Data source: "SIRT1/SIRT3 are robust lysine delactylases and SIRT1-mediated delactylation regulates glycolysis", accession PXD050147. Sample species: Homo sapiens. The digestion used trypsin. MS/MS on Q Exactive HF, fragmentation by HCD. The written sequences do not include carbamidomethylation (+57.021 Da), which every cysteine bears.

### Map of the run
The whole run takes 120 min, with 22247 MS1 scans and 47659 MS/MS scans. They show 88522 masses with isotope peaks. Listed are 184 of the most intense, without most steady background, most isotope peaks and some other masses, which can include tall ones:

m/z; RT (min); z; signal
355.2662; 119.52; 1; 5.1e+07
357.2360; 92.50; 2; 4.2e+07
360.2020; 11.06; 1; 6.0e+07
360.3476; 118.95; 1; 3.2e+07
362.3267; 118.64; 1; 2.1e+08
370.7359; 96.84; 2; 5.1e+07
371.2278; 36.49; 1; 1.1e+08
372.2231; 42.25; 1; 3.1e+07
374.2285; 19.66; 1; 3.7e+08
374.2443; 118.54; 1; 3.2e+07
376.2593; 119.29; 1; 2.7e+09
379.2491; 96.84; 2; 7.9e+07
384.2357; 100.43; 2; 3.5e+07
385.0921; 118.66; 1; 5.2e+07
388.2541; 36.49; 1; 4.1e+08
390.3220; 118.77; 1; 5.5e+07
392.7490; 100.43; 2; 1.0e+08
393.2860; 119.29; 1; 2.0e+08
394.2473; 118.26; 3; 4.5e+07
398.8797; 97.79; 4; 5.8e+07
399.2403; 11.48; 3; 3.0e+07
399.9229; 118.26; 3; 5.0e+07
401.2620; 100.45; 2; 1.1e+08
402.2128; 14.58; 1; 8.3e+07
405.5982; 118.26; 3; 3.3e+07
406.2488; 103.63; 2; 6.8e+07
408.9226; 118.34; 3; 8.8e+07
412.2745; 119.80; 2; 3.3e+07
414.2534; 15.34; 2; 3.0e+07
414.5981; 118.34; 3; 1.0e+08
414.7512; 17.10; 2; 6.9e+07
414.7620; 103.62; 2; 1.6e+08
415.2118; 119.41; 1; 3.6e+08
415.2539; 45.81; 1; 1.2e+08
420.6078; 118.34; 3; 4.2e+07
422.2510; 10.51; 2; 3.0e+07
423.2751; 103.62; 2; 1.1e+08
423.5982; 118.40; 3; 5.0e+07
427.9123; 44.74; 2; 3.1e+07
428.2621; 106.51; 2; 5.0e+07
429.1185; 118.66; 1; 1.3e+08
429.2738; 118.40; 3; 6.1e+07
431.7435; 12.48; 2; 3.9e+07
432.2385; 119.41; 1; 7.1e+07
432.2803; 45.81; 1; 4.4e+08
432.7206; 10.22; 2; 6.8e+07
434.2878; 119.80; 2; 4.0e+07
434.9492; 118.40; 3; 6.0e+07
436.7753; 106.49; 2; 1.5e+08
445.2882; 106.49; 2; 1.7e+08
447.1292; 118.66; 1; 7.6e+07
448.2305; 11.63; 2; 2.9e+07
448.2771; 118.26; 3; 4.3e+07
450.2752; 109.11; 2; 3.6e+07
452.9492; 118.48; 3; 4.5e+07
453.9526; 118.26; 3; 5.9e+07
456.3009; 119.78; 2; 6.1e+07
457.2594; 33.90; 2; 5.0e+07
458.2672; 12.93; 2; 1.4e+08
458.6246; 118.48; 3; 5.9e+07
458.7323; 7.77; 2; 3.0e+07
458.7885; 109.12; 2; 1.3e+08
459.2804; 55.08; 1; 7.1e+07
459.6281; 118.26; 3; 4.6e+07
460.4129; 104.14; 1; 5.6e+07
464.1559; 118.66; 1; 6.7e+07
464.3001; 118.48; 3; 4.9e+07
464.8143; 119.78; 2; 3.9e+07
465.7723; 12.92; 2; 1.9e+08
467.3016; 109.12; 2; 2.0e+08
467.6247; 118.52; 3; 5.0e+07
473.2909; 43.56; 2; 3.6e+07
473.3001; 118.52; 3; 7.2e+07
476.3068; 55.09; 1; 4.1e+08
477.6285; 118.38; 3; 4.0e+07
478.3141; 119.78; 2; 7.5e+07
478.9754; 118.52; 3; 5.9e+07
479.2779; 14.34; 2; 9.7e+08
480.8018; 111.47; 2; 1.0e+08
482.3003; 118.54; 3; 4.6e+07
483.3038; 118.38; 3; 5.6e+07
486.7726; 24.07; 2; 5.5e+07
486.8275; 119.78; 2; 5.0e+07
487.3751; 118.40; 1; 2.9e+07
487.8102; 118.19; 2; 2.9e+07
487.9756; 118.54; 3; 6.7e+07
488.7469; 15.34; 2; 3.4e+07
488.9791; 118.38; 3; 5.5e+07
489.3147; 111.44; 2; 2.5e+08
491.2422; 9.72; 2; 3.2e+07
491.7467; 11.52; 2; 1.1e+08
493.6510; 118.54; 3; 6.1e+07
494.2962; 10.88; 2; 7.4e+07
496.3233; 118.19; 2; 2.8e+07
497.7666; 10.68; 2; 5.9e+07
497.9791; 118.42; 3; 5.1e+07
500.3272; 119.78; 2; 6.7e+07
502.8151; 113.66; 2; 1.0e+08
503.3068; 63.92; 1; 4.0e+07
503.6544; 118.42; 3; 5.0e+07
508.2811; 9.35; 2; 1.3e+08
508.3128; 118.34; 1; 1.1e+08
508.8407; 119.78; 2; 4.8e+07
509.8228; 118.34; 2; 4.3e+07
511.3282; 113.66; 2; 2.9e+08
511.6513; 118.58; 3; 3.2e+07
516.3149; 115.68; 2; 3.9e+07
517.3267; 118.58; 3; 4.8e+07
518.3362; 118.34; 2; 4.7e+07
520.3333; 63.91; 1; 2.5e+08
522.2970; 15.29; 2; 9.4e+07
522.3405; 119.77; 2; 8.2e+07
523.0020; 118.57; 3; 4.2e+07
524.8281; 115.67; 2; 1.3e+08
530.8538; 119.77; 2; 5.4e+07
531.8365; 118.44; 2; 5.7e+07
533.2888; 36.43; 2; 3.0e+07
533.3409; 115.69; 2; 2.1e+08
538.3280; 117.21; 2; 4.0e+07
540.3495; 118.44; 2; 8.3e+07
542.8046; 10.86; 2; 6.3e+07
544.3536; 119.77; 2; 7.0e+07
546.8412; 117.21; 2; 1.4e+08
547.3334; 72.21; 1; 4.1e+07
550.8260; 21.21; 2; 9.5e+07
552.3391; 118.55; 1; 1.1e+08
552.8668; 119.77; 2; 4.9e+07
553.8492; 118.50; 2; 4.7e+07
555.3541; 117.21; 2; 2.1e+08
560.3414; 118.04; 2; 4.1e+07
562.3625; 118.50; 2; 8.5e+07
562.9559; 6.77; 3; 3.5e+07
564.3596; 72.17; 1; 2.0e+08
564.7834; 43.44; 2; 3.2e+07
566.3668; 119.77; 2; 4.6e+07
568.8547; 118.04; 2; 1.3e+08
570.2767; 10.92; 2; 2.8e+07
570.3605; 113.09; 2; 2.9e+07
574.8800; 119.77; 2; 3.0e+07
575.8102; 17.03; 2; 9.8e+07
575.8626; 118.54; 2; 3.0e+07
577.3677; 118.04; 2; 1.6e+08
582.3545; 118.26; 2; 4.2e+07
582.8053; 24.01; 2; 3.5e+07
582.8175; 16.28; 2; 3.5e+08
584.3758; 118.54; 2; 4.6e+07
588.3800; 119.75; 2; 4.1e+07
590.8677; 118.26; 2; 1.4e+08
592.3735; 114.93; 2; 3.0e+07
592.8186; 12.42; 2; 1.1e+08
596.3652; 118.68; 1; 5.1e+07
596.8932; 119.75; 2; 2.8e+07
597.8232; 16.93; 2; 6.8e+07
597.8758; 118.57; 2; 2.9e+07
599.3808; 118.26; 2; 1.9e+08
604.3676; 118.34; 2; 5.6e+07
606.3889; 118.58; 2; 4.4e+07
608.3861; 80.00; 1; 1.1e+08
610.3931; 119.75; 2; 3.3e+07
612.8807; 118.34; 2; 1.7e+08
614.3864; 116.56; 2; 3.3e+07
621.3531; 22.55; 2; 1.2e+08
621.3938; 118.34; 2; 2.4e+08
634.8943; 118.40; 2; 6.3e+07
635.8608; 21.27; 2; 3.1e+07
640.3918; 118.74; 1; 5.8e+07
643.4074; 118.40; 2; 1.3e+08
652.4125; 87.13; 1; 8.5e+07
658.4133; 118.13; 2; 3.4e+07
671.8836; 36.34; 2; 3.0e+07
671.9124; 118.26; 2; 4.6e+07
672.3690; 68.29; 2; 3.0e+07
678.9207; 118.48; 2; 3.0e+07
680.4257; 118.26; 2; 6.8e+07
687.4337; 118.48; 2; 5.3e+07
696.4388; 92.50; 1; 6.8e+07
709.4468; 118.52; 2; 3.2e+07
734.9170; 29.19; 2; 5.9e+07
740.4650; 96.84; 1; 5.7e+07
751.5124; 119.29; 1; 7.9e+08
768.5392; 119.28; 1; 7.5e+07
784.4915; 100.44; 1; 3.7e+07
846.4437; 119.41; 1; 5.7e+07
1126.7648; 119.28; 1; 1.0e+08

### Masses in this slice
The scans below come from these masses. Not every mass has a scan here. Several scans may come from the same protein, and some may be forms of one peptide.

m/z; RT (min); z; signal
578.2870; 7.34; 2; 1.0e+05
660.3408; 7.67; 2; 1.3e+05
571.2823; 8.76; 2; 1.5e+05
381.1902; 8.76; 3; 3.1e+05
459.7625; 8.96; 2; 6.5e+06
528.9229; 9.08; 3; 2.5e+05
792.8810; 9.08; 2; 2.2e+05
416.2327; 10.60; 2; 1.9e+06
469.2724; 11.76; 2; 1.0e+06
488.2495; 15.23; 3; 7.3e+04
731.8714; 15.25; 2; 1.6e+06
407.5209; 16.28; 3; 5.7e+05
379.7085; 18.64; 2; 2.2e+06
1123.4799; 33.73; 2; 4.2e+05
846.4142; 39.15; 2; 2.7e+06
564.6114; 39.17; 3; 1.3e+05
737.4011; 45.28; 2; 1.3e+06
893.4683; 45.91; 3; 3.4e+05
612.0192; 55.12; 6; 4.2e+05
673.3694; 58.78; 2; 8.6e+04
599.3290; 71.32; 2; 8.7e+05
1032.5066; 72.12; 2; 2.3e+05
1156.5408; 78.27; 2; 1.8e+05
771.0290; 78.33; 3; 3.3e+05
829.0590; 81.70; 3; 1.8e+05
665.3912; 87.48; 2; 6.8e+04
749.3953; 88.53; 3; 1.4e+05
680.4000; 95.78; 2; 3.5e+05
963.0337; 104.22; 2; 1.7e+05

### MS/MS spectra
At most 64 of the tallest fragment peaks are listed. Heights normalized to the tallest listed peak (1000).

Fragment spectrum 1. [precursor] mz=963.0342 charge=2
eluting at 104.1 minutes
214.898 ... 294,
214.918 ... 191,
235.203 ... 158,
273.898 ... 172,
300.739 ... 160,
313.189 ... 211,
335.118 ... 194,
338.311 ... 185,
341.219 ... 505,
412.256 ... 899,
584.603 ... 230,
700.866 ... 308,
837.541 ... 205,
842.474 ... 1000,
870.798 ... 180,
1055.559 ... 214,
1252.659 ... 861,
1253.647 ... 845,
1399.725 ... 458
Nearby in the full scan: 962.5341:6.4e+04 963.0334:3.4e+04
Top hit: LVQAIFPTPDPAALK(lac)DR with an M+1 precursor
Estimated confidence: tentative
Protein: Histone acetyltransferase p300 (EP300, Q09472) (or a close relative), if the peptide is right
Peak assignments: internal-QAI 313.19; b3 341.22; b4 412.26; y7 842.47; y11 1252.66; y12 1399.73

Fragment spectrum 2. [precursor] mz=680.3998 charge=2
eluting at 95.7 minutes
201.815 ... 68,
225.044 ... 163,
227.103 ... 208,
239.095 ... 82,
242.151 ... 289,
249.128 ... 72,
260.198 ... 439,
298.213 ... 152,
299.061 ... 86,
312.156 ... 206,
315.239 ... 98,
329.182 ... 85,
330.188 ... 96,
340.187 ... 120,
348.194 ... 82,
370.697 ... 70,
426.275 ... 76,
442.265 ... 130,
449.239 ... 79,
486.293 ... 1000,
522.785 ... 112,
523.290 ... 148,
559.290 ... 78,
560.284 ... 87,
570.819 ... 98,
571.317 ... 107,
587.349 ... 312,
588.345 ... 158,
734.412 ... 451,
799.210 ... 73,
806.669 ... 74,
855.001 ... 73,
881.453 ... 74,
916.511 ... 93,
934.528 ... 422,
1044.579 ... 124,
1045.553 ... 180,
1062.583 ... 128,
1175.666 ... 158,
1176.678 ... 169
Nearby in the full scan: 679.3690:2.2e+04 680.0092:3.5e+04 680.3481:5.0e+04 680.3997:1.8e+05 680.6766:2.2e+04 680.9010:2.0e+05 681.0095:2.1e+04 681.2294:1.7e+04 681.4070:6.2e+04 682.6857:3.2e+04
Top hit: ALLQK(lac)FTPEIK
Estimated confidence: fairly confident
Protein: Proline-rich protein 12 (PRR12, Q9ULL5)
Peak assignments: internal-PE 227.10; internal-LQ 242.15; y2 260.20; b3 298.21; internal-QK(lac) 329.18; internal-PEI 340.19; internal-K(lac)F 348.19; b4 426.28; internal-LQK(lac) 442.27; internal-K(lac)FT 449.24; y4 486.29; y8-H2O++ 522.79; y8-NH3++ 523.29; y5 587.35; y9++ 588.35; y6 734.41; y7-H2O 916.51; y7 934.53; y8-H2O 1044.58; y8-NH3 1045.55; y8 1062.58; y9 1175.67; y9 M+1 1176.68

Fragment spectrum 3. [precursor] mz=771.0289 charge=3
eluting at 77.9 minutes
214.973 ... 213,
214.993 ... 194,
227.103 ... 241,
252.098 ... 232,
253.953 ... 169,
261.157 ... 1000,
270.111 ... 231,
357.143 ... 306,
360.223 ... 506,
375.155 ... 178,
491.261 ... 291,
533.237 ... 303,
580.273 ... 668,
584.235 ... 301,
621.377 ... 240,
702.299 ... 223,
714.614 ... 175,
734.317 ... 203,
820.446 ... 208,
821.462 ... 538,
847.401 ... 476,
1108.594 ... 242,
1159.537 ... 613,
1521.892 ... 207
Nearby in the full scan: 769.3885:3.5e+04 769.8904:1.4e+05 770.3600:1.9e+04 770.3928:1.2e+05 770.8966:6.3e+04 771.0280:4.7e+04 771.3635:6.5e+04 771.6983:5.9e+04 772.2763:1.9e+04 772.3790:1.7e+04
Top hit: NK(lac)M(ox)ASNIFGTPEENQASWAK
Estimated confidence: doubtful
Protein: Jupiter microtubule associated homolog 1 (JPT1, Q9UK76), if the peptide is right
Peak assignments: y4 491.26; b4 533.24; y10++ 580.27; b6 734.32; b7 847.40; y10 1159.54

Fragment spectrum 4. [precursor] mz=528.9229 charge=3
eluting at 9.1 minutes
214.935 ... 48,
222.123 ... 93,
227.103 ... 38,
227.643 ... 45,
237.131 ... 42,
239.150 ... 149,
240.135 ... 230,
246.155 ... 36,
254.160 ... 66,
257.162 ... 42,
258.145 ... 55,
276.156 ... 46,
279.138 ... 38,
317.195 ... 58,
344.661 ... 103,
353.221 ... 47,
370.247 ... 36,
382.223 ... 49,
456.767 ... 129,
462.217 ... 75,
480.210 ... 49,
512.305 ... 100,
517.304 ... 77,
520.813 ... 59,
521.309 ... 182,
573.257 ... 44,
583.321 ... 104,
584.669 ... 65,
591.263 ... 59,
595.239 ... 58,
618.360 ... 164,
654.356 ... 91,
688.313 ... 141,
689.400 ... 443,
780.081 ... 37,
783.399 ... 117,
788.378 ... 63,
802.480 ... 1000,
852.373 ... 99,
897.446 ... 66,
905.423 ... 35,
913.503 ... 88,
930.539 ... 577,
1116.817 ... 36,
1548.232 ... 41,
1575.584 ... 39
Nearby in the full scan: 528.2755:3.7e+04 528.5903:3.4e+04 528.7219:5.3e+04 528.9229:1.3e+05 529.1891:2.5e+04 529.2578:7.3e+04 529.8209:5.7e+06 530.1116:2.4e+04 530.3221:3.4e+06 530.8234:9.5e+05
Top hit: RPK(lac)EAENPEGEEK
Estimated confidence: fairly confident
Protein: Hepatoma-derived growth factor (HDGF, P51858)
Peak assignments: b3++ 227.64; b2-NH3 237.13; b2 254.16; y2-H2O 258.15; y2 276.16; y6++ 344.66; y4 462.22; y5-H2O 573.26; b4 583.32; y5 591.26; b5 654.36; y6 688.31; b6 783.40; b7 897.45

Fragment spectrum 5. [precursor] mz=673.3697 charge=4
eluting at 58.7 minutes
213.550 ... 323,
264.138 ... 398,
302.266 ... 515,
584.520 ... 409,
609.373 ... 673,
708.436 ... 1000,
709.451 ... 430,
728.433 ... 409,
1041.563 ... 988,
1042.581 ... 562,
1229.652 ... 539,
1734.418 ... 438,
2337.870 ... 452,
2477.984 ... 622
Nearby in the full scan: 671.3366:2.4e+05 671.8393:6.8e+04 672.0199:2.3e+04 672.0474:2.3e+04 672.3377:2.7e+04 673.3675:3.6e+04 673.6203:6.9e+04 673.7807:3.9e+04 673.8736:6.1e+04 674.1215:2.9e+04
Top hit: IRPLEVPTTAGPASASTPTDGAK(lac)KPR
Estimated confidence: doubtful
Close rivals: IRPLEVPTTAGPASASTPTDGAKK(lac)PR (doubtful)
Too few site-determining ions to place the modification firmly.
Protein: Proline-rich protein 12 (PRR12, Q9ULL5), if the peptide is right
Peak assignments, assuming the first: b5 609.37; b6 708.44; y6 728.43; y9 1041.56; y11 1229.65

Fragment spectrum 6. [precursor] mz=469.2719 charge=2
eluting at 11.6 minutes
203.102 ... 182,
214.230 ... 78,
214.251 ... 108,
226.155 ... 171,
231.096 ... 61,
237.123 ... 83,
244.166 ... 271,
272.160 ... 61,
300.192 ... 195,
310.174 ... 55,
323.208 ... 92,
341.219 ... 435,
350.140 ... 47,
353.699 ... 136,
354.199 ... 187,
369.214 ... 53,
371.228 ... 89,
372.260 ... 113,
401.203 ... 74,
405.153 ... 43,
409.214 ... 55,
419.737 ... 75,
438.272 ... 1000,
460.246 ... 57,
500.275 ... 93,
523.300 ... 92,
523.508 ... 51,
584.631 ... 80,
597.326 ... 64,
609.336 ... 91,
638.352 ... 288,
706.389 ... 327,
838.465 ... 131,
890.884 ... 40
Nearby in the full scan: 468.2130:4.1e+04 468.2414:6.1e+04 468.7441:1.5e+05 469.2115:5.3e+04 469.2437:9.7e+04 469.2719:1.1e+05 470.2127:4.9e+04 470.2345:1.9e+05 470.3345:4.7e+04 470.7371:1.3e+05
Top hit: VK(lac)AEPPPK
Estimated confidence: fairly confident
Protein: Proline-rich protein 12 (PRR12, Q9ULL5) (or a close relative)
Peak assignments: y2-H2O 226.16; y2 244.17; internal-K(lac)A 272.16; b2 300.19; y3-H2O 323.21; y3 341.22; b3-NH3 354.20; b3 371.23; internal-K(lac)AE 401.20; y7++ 419.74; y4 438.27; b4 500.28; b5 597.33; y6 638.35; y7 838.47

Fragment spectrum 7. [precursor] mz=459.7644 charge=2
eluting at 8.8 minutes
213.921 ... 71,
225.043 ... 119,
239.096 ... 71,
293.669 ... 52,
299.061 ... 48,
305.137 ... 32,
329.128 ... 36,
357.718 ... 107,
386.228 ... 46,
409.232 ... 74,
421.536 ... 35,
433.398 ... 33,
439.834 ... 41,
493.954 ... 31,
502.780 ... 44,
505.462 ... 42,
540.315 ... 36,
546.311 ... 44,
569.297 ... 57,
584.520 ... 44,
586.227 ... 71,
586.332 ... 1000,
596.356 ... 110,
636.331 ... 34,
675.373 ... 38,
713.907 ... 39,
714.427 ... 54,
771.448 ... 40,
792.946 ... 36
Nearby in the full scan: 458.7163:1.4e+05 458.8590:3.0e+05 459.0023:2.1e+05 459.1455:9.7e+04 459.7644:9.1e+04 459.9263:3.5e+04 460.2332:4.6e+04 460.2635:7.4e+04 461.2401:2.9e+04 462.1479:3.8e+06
Top hit: FGKPNK(lac)R
Estimated confidence: leaning
Protein: Hepatoma-derived growth factor (HDGF, P51858) (or a close relative), if the peptide is right
Peak assignments: y4++ 293.67; y5++ 357.72; y6++ 386.23; internal-KPNK(lac) 540.32; y4 586.33; y5 714.43; y6 771.45

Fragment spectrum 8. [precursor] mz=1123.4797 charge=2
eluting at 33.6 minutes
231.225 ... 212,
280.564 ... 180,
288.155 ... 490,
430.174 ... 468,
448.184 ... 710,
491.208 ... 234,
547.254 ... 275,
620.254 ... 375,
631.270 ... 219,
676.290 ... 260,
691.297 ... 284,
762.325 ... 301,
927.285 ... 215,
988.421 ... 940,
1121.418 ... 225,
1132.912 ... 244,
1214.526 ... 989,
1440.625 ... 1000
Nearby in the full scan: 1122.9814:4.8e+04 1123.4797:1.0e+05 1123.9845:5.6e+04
Top hit: K(lac)SCVEEPEPEPEAAEGDGDK with an M+1 precursor
Estimated confidence: fairly confident
Protein: Hepatoma-derived growth factor (HDGF, P51858)
Peak assignments: b2 288.16; b3-H2O 430.17; b3 448.18; y5 491.21; b4 547.25; y6 620.25; b5 676.29; y7 691.30; y8 762.33; y10 988.42; y12 1214.53; y14 1440.63

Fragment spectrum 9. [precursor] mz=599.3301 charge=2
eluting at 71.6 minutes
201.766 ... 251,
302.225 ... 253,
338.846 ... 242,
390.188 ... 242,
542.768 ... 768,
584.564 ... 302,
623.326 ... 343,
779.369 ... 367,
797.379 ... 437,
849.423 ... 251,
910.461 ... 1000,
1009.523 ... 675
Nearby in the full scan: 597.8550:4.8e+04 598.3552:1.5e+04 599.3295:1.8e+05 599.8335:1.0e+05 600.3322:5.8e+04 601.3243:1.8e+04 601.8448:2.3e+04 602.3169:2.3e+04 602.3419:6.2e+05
Top hit: NPPGGK(lac)SSLVLG
Estimated confidence: doubtful
Protein: Jupiter microtubule associated homolog 1 (JPT1, Q9UK76), if the peptide is right
Peak assignments: b8-H2O++ 390.19; b6 623.33; b8-H2O 779.37; b8 797.38; b9 910.46; b10 1009.52

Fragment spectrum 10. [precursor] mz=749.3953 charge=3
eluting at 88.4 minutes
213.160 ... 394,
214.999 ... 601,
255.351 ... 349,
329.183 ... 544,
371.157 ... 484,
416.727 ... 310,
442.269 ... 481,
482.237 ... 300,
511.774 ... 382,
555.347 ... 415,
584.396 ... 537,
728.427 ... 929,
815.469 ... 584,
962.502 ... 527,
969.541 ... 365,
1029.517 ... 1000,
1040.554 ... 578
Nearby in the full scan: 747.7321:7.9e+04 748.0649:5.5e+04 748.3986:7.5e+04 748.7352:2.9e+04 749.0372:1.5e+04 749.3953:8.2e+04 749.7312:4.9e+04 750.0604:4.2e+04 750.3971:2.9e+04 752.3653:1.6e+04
Top hit: K(lac)GAILSEEELAAM(ox)SPTAAAVAK
Estimated confidence: tentative
Protein: Nucleoprotein TPR (TPR, P12270), if the peptide is right
Peak assignments: b3 329.18; b4 442.27; b5 555.35; y8 728.43; y9 815.47; y10 962.50; y11-CH4SO 969.54; b9 1029.52

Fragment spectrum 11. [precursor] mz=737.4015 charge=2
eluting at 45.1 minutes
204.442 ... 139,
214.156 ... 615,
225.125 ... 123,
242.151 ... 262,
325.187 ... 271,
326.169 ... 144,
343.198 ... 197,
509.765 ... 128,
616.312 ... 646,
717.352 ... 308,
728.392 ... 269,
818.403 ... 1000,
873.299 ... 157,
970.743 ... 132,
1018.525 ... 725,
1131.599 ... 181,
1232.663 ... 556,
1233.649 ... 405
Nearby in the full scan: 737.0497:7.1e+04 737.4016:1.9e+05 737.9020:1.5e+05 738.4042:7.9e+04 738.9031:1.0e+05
Top hit: QITLK(lac)TTPASGER
Estimated confidence: fairly confident
Protein: Nucleoprotein TPR (TPR, P12270)
Peak assignments: a2 214.16; b2-NH3 225.13; b2 242.15; b3-H2O 325.19; b3-NH3 326.17; b3 343.20; y9++ 509.77; y6 616.31; y7 717.35; precursor-H2O++ 728.39; y8 818.40; y9 1018.53; y10 1131.60; y11 1232.66

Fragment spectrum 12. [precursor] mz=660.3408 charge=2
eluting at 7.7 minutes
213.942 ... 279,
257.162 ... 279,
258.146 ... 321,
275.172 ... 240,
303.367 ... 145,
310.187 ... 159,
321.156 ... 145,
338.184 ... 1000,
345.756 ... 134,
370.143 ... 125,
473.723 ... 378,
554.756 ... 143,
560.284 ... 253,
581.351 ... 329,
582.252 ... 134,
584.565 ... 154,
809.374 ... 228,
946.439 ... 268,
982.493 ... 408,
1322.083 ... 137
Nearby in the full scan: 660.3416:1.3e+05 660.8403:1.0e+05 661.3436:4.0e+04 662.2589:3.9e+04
Top hit: K(lac)HDEINHVQK
Estimated confidence: fairly confident
Protein: Histone acetyltransferase KAT8 (KAT8, Q9H7Z6)
Peak assignments: y2-H2O 257.16; y2-NH3 258.15; y2 275.17; a2 310.19; b2-NH3 321.16; b2 338.18; b7++ 473.72; y9++ 560.28; b4 582.25; b6 809.37; b7 946.44; y8 982.49

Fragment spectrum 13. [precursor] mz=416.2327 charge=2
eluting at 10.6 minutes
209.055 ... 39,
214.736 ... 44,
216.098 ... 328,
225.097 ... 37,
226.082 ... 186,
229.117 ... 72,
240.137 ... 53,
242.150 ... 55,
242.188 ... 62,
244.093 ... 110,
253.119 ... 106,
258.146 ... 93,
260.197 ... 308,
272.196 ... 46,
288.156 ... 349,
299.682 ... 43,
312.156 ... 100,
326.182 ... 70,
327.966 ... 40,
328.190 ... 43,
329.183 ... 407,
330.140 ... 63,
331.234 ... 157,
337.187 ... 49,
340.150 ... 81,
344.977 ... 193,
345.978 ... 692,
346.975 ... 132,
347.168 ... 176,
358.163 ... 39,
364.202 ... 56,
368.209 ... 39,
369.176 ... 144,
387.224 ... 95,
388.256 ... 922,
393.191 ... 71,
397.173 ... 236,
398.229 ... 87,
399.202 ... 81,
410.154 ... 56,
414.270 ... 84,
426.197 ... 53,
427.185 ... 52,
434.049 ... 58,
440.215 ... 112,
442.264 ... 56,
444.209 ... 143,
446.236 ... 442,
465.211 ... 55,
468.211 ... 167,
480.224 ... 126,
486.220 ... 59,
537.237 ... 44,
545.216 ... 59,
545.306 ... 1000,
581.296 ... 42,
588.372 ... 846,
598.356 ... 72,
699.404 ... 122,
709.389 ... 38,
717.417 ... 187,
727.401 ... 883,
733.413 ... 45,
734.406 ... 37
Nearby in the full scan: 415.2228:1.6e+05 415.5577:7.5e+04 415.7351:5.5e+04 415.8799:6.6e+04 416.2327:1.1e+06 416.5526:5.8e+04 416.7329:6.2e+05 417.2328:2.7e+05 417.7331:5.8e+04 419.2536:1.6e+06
Top hit: NEK(lac)GALK
Estimated confidence: leaning
Protein: Hepatoma-derived growth factor (HDGF, P51858), if the peptide is right
Peak assignments: a2 216.10; b2-H2O 226.08; internal-GAL 242.15; y2-H2O 242.19; b2 244.09; y2 260.20; internal-K(lac)GA 329.18; y3 331.23; y4 388.26; b3-H2O 426.20; b3-NH3 427.19; internal-K(lac)GAL 442.26; b3 444.21; y5 588.37; y6-H2O 699.40; y6 717.42

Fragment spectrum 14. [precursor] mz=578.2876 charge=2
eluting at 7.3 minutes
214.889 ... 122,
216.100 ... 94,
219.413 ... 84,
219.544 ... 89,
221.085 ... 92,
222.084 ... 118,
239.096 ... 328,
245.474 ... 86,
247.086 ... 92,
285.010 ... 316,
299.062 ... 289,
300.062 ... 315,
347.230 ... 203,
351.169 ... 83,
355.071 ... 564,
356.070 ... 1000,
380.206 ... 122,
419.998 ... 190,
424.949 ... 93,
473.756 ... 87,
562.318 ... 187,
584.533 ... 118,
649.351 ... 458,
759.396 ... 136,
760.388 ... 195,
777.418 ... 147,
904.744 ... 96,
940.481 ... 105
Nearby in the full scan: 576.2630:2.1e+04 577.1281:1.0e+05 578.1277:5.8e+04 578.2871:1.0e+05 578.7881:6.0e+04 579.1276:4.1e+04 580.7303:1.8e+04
Top hit: ASGYQSSQK(lac)K
Estimated confidence: leaning
Protein: Hepatoma-derived growth factor (HDGF, P51858), if the peptide is right
Peak assignments: b3 216.10; y2 347.23; y6-H2O++ 380.21; y4 562.32; y5 649.35; y6-H2O 759.40; y6-NH3 760.39; y6 777.42; y7 940.48

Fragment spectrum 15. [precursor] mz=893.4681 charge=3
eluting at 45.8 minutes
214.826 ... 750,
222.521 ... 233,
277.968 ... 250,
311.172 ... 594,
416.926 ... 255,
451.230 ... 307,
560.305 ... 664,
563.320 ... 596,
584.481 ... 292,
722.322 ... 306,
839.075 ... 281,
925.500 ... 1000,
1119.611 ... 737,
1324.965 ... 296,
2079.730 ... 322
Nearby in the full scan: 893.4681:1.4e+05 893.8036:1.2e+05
Top hit: NPVSAGGSSAPPPK(lac)APAPPPKPETPEK with an M+1 precursor
Estimated confidence: tentative
Protein: Proline-rich protein 12 (PRR12, Q9ULL5), if the peptide is right
Peak assignments: b3 311.17; b5-H2O 451.23; y10++ 560.31; internal-PPPK(lac)A 563.32; y8 925.50; y10 1119.61

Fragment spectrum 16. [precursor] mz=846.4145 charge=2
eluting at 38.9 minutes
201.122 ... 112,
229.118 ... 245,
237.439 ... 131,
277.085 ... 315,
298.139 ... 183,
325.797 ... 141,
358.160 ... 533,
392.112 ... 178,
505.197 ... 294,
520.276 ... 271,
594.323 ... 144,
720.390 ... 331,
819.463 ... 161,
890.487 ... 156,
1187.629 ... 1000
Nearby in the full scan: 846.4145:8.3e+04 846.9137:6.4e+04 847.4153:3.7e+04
Top hit: IDEM(ox)PEAAVK(lac)STANK
Estimated confidence: fairly confident
Protein: Hepatoma-derived growth factor (HDGF, P51858)
Peak assignments: a2 201.12; b2 229.12; internal-EM(ox) 277.09; internal-PEA 298.14; b3 358.16; internal-DEM(ox) 392.11; b4 505.20; y5 520.28; y11++ 594.32; y6 720.39; y7 819.46; y8 890.49; y11 1187.63

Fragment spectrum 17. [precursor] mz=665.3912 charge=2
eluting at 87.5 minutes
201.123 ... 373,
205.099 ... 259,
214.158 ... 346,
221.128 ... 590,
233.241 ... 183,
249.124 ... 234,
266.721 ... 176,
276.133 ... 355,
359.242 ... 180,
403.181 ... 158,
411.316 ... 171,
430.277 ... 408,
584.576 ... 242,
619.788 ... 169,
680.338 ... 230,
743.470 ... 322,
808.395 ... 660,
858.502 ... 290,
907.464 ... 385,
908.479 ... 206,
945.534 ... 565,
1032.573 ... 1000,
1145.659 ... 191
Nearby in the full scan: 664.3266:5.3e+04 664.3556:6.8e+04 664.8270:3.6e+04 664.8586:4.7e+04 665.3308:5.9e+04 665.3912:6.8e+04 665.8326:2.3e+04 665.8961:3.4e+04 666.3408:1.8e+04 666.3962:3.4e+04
Top hit: LALSSDK(lac)IAALR
Estimated confidence: fairly confident
Protein: COMM domain-containing protein 8 (COMMD8, Q9NX08)
Peak assignments: y3 359.24; internal-SDK(lac) 403.18; y4 430.28; y6 743.47; y7 858.50; y8 945.53; y9 1032.57; y10 1145.66

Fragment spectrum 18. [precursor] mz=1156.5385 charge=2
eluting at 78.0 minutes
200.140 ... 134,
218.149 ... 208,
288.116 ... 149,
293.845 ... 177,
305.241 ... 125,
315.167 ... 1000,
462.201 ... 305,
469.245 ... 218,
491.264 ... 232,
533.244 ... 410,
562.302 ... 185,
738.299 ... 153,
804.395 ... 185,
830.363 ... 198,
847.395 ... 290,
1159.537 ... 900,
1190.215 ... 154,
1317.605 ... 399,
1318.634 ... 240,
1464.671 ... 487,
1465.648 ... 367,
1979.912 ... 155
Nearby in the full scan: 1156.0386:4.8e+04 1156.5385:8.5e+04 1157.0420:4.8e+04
Top hit: NK(lac)M(ox)ASNIFGTPEENQASWAK with an M+1 precursor
Estimated confidence: fairly confident
Protein: Jupiter microtubule associated homolog 1 (JPT1, Q9UK76)
Peak assignments: y2-H2O 200.14; y2 218.15; b2 315.17; b3 462.20; y4 491.26; b4 533.24; y5 562.30; y7 804.40; b7-NH3 830.36; b7 847.40; y10 1159.54; y12 1317.61; y13 1464.67; y18-NH3 1979.91

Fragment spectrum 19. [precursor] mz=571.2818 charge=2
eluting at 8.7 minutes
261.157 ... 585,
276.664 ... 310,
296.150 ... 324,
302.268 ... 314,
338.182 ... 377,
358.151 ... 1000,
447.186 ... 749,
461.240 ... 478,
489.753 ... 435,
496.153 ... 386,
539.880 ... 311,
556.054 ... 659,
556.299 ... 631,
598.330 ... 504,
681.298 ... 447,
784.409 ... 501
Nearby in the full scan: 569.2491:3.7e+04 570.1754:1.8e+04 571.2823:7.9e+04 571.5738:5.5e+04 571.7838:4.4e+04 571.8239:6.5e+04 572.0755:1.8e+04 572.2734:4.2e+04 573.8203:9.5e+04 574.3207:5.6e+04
Top hit: YGHWHK(lac)NK
Estimated confidence: fairly confident
Protein: Syntaxin-binding protein 1 (STXBP1, P61764)
Peak assignments: y2 261.16; internal-HK(lac) 338.18; b3 358.15; y6++ 461.24; y7++ 489.75; y4 598.33; b5 681.30; y5 784.41

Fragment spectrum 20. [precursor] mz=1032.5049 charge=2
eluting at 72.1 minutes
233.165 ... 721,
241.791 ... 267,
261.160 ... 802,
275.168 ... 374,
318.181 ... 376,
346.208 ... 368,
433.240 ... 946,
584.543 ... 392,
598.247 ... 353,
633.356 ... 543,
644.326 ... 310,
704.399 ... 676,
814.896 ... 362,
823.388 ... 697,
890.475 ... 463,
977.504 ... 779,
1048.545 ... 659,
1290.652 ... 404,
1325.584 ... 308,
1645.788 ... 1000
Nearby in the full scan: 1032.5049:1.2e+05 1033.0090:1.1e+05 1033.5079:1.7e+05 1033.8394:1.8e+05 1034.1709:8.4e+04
Top hit: IFGTPEENQASWAK(lac)SAGAK
Estimated confidence: fairly confident
Protein: Jupiter microtubule associated homolog 1 (JPT1, Q9UK76)
Peak assignments: a2 233.17; b2 261.16; y3 275.17; b3 318.18; y4 346.21; y5 433.24; internal-PEENQ 598.25; y6 633.36; y7 704.40; y15++ 823.39; y8 890.48; y9 977.50; y10 1048.55; y12 1290.65; y15 1645.79

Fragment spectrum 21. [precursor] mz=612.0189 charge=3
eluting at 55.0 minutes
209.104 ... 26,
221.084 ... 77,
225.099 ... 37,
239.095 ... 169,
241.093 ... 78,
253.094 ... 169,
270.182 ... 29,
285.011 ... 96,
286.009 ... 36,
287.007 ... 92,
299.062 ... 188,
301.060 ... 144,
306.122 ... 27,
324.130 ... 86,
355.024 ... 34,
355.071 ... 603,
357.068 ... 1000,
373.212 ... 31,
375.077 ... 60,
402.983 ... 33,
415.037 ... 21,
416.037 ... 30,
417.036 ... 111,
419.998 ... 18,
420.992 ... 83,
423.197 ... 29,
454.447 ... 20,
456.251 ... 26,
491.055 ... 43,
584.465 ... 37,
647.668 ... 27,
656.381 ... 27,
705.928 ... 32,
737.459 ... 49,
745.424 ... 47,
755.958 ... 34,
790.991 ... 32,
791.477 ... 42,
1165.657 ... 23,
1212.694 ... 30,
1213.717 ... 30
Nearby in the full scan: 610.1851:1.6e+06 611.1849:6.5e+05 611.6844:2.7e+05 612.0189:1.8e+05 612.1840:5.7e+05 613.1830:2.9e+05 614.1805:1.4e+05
Top hit: DHAVVVGVYRPPPK(lac)VK with an M+1 precursor
Estimated confidence: doubtful
Protein: rRNA 2'-O-methyltransferase fibrillarin (FBL, P22087), if the peptide is right
Peak assignments: a2 225.10; b2 253.09; b3-H2O 306.12; b3 324.13; b4 423.20; y11++ 656.38; y12++ 705.93; y6 737.46; y14++ 790.99; y10 1212.69

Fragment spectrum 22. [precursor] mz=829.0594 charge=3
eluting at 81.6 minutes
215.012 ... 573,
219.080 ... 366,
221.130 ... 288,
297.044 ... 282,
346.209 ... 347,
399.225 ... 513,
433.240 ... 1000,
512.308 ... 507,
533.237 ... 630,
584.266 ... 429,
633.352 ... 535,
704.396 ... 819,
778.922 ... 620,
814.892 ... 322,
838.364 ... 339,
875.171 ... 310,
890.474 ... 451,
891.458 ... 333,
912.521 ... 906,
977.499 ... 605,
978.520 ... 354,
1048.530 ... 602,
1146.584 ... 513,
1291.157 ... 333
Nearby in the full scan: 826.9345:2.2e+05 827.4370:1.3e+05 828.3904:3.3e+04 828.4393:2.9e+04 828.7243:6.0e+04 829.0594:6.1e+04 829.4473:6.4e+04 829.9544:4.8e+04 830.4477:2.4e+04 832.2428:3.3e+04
Top hit: M(ox)ASNIFGTPEENQASWAK(lac)SAGAK with an M+2 precursor
Estimated confidence: tentative
Protein: Jupiter microtubule associated homolog 1 (JPT1, Q9UK76), if the peptide is right
Peak assignments: b2 219.08; y4 346.21; y5 433.24; b5 533.24; y6 633.35; y7 704.40; y15-NH3++ 814.89; b8 838.36; y8 890.47; y9 977.50; y10 1048.53

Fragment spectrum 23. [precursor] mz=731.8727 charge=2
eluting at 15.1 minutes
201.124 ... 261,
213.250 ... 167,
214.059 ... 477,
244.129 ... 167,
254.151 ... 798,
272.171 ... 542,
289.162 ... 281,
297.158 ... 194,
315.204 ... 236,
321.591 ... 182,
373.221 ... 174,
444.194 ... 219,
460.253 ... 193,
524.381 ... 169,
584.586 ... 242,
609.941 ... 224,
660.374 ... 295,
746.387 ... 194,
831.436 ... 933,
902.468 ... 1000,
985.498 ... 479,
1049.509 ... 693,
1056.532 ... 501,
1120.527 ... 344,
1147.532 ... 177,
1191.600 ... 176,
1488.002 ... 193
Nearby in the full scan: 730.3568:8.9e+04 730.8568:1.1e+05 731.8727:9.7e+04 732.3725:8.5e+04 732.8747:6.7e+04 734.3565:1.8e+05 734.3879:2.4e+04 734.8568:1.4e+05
Top hit: VTAAAM(ox)AGNK(lac)STPR
Estimated confidence: fairly confident
Protein: Nucleoprotein TPR (TPR, P12270)
Peak assignments: b2 201.12; internal-TAA 244.13; b3-H2O 254.15; y2 272.17; y3 373.22; y4 460.25; y5 660.37; y7 831.44; y8 902.47; y9 1049.51; y10 1120.53; y11 1191.60

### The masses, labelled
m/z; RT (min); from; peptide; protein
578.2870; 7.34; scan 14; ASGYQSSQK(lac)K (uncertain); HDGF, if the peptide is right
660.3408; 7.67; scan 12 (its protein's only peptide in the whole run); K(lac)HDEINHVQK; KAT8 (rests on one peptide)
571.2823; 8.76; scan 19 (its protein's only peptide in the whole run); YGHWHK(lac)NK; STXBP1 (rests on one peptide)
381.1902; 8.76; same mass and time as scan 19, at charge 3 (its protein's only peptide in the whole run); YGHWHK(lac)NK; STXBP1 (rests on one peptide)
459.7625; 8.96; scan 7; FGKPNK(lac)R (uncertain); HDGF (or a close relative), if the peptide is right
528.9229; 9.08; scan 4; RPK(lac)EAENPEGEEK; HDGF
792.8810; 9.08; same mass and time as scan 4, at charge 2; RPK(lac)EAENPEGEEK; HDGF
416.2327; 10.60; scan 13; NEK(lac)GALK (uncertain); HDGF, if the peptide is right
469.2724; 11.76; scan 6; VK(lac)AEPPPK; PRR12 (or a close relative)
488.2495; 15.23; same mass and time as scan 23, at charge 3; VTAAAM(ox)AGNK(lac)STPR; TPR
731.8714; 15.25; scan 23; VTAAAM(ox)AGNK(lac)STPR; TPR
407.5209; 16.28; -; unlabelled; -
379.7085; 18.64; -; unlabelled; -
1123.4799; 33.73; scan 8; K(lac)SCVEEPEPEPEAAEGDGDK with an M+1 precursor; HDGF
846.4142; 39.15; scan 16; IDEM(ox)PEAAVK(lac)STANK; HDGF
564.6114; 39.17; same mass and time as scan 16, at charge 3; IDEM(ox)PEAAVK(lac)STANK; HDGF
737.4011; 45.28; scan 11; QITLK(lac)TTPASGER; TPR
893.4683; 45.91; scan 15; NPVSAGGSSAPPPK(lac)APAPPPKPETPEK with an M+1 precursor (only a guess); PRR12, if the peptide is right
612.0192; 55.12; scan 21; DHAVVVGVYRPPPK(lac)VK with an M+1 precursor (only a guess); FBL, if the peptide is right
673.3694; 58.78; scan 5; IRPLEVPTTAGPASASTPTDGAK(lac)KPR (only a guess); PRR12, if the peptide is right
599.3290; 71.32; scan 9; NPPGGK(lac)SSLVLG (only a guess); JPT1, if the peptide is right
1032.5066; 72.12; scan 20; IFGTPEENQASWAK(lac)SAGAK; JPT1
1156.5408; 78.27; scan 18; NK(lac)M(ox)ASNIFGTPEENQASWAK with an M+1 precursor; JPT1
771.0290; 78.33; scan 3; NK(lac)M(ox)ASNIFGTPEENQASWAK (only a guess); JPT1, if the peptide is right
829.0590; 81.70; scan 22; M(ox)ASNIFGTPEENQASWAK(lac)SAGAK with an M+2 precursor (only a guess); JPT1, if the peptide is right
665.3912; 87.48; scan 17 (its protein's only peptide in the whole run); LALSSDK(lac)IAALR; COMMD8 (rests on one peptide)
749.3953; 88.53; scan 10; K(lac)GAILSEEELAAM(ox)SPTAAAVAK (only a guess); TPR, if the peptide is right
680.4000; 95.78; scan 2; ALLQK(lac)FTPEIK; PRR12
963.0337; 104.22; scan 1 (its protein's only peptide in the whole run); LVQAIFPTPDPAALK(lac)DR with an M+1 precursor (only a guess); EP300 (or a close relative), if the peptide is right (rests on one peptide)

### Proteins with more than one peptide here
- Scans 2 and 6: 2 peptides of Proline-rich protein 12 (PRR12, Q9ULL5). These scans cover residues 1609-1619 and 1789-1796 of its 2036 residues. 1 of the peptides could also come from a close relative. Scans 5 and 15 may belong here too.
- Scans 4, 8 and 16: 3 peptides of Hepatoma-derived growth factor (HDGF, P51858). These scans cover residues 30-44, 106-125 and 168-180 of its 240 residues. Scans 7, 13 and 14 may belong here too.
- Scans 11 and 23: 2 peptides of Nucleoprotein TPR (TPR, P12270). These scans cover residues 1644-1656 and 1681-1694 of its 2363 residues. Scan 10 may belong here too.
- Scans 18 and 20: 2 peptides of Jupiter microtubule associated homolog 1 (JPT1, Q9UK76). These scans cover residues 45-69 of its 154 residues. Scans 3, 9 and 22 may belong here too.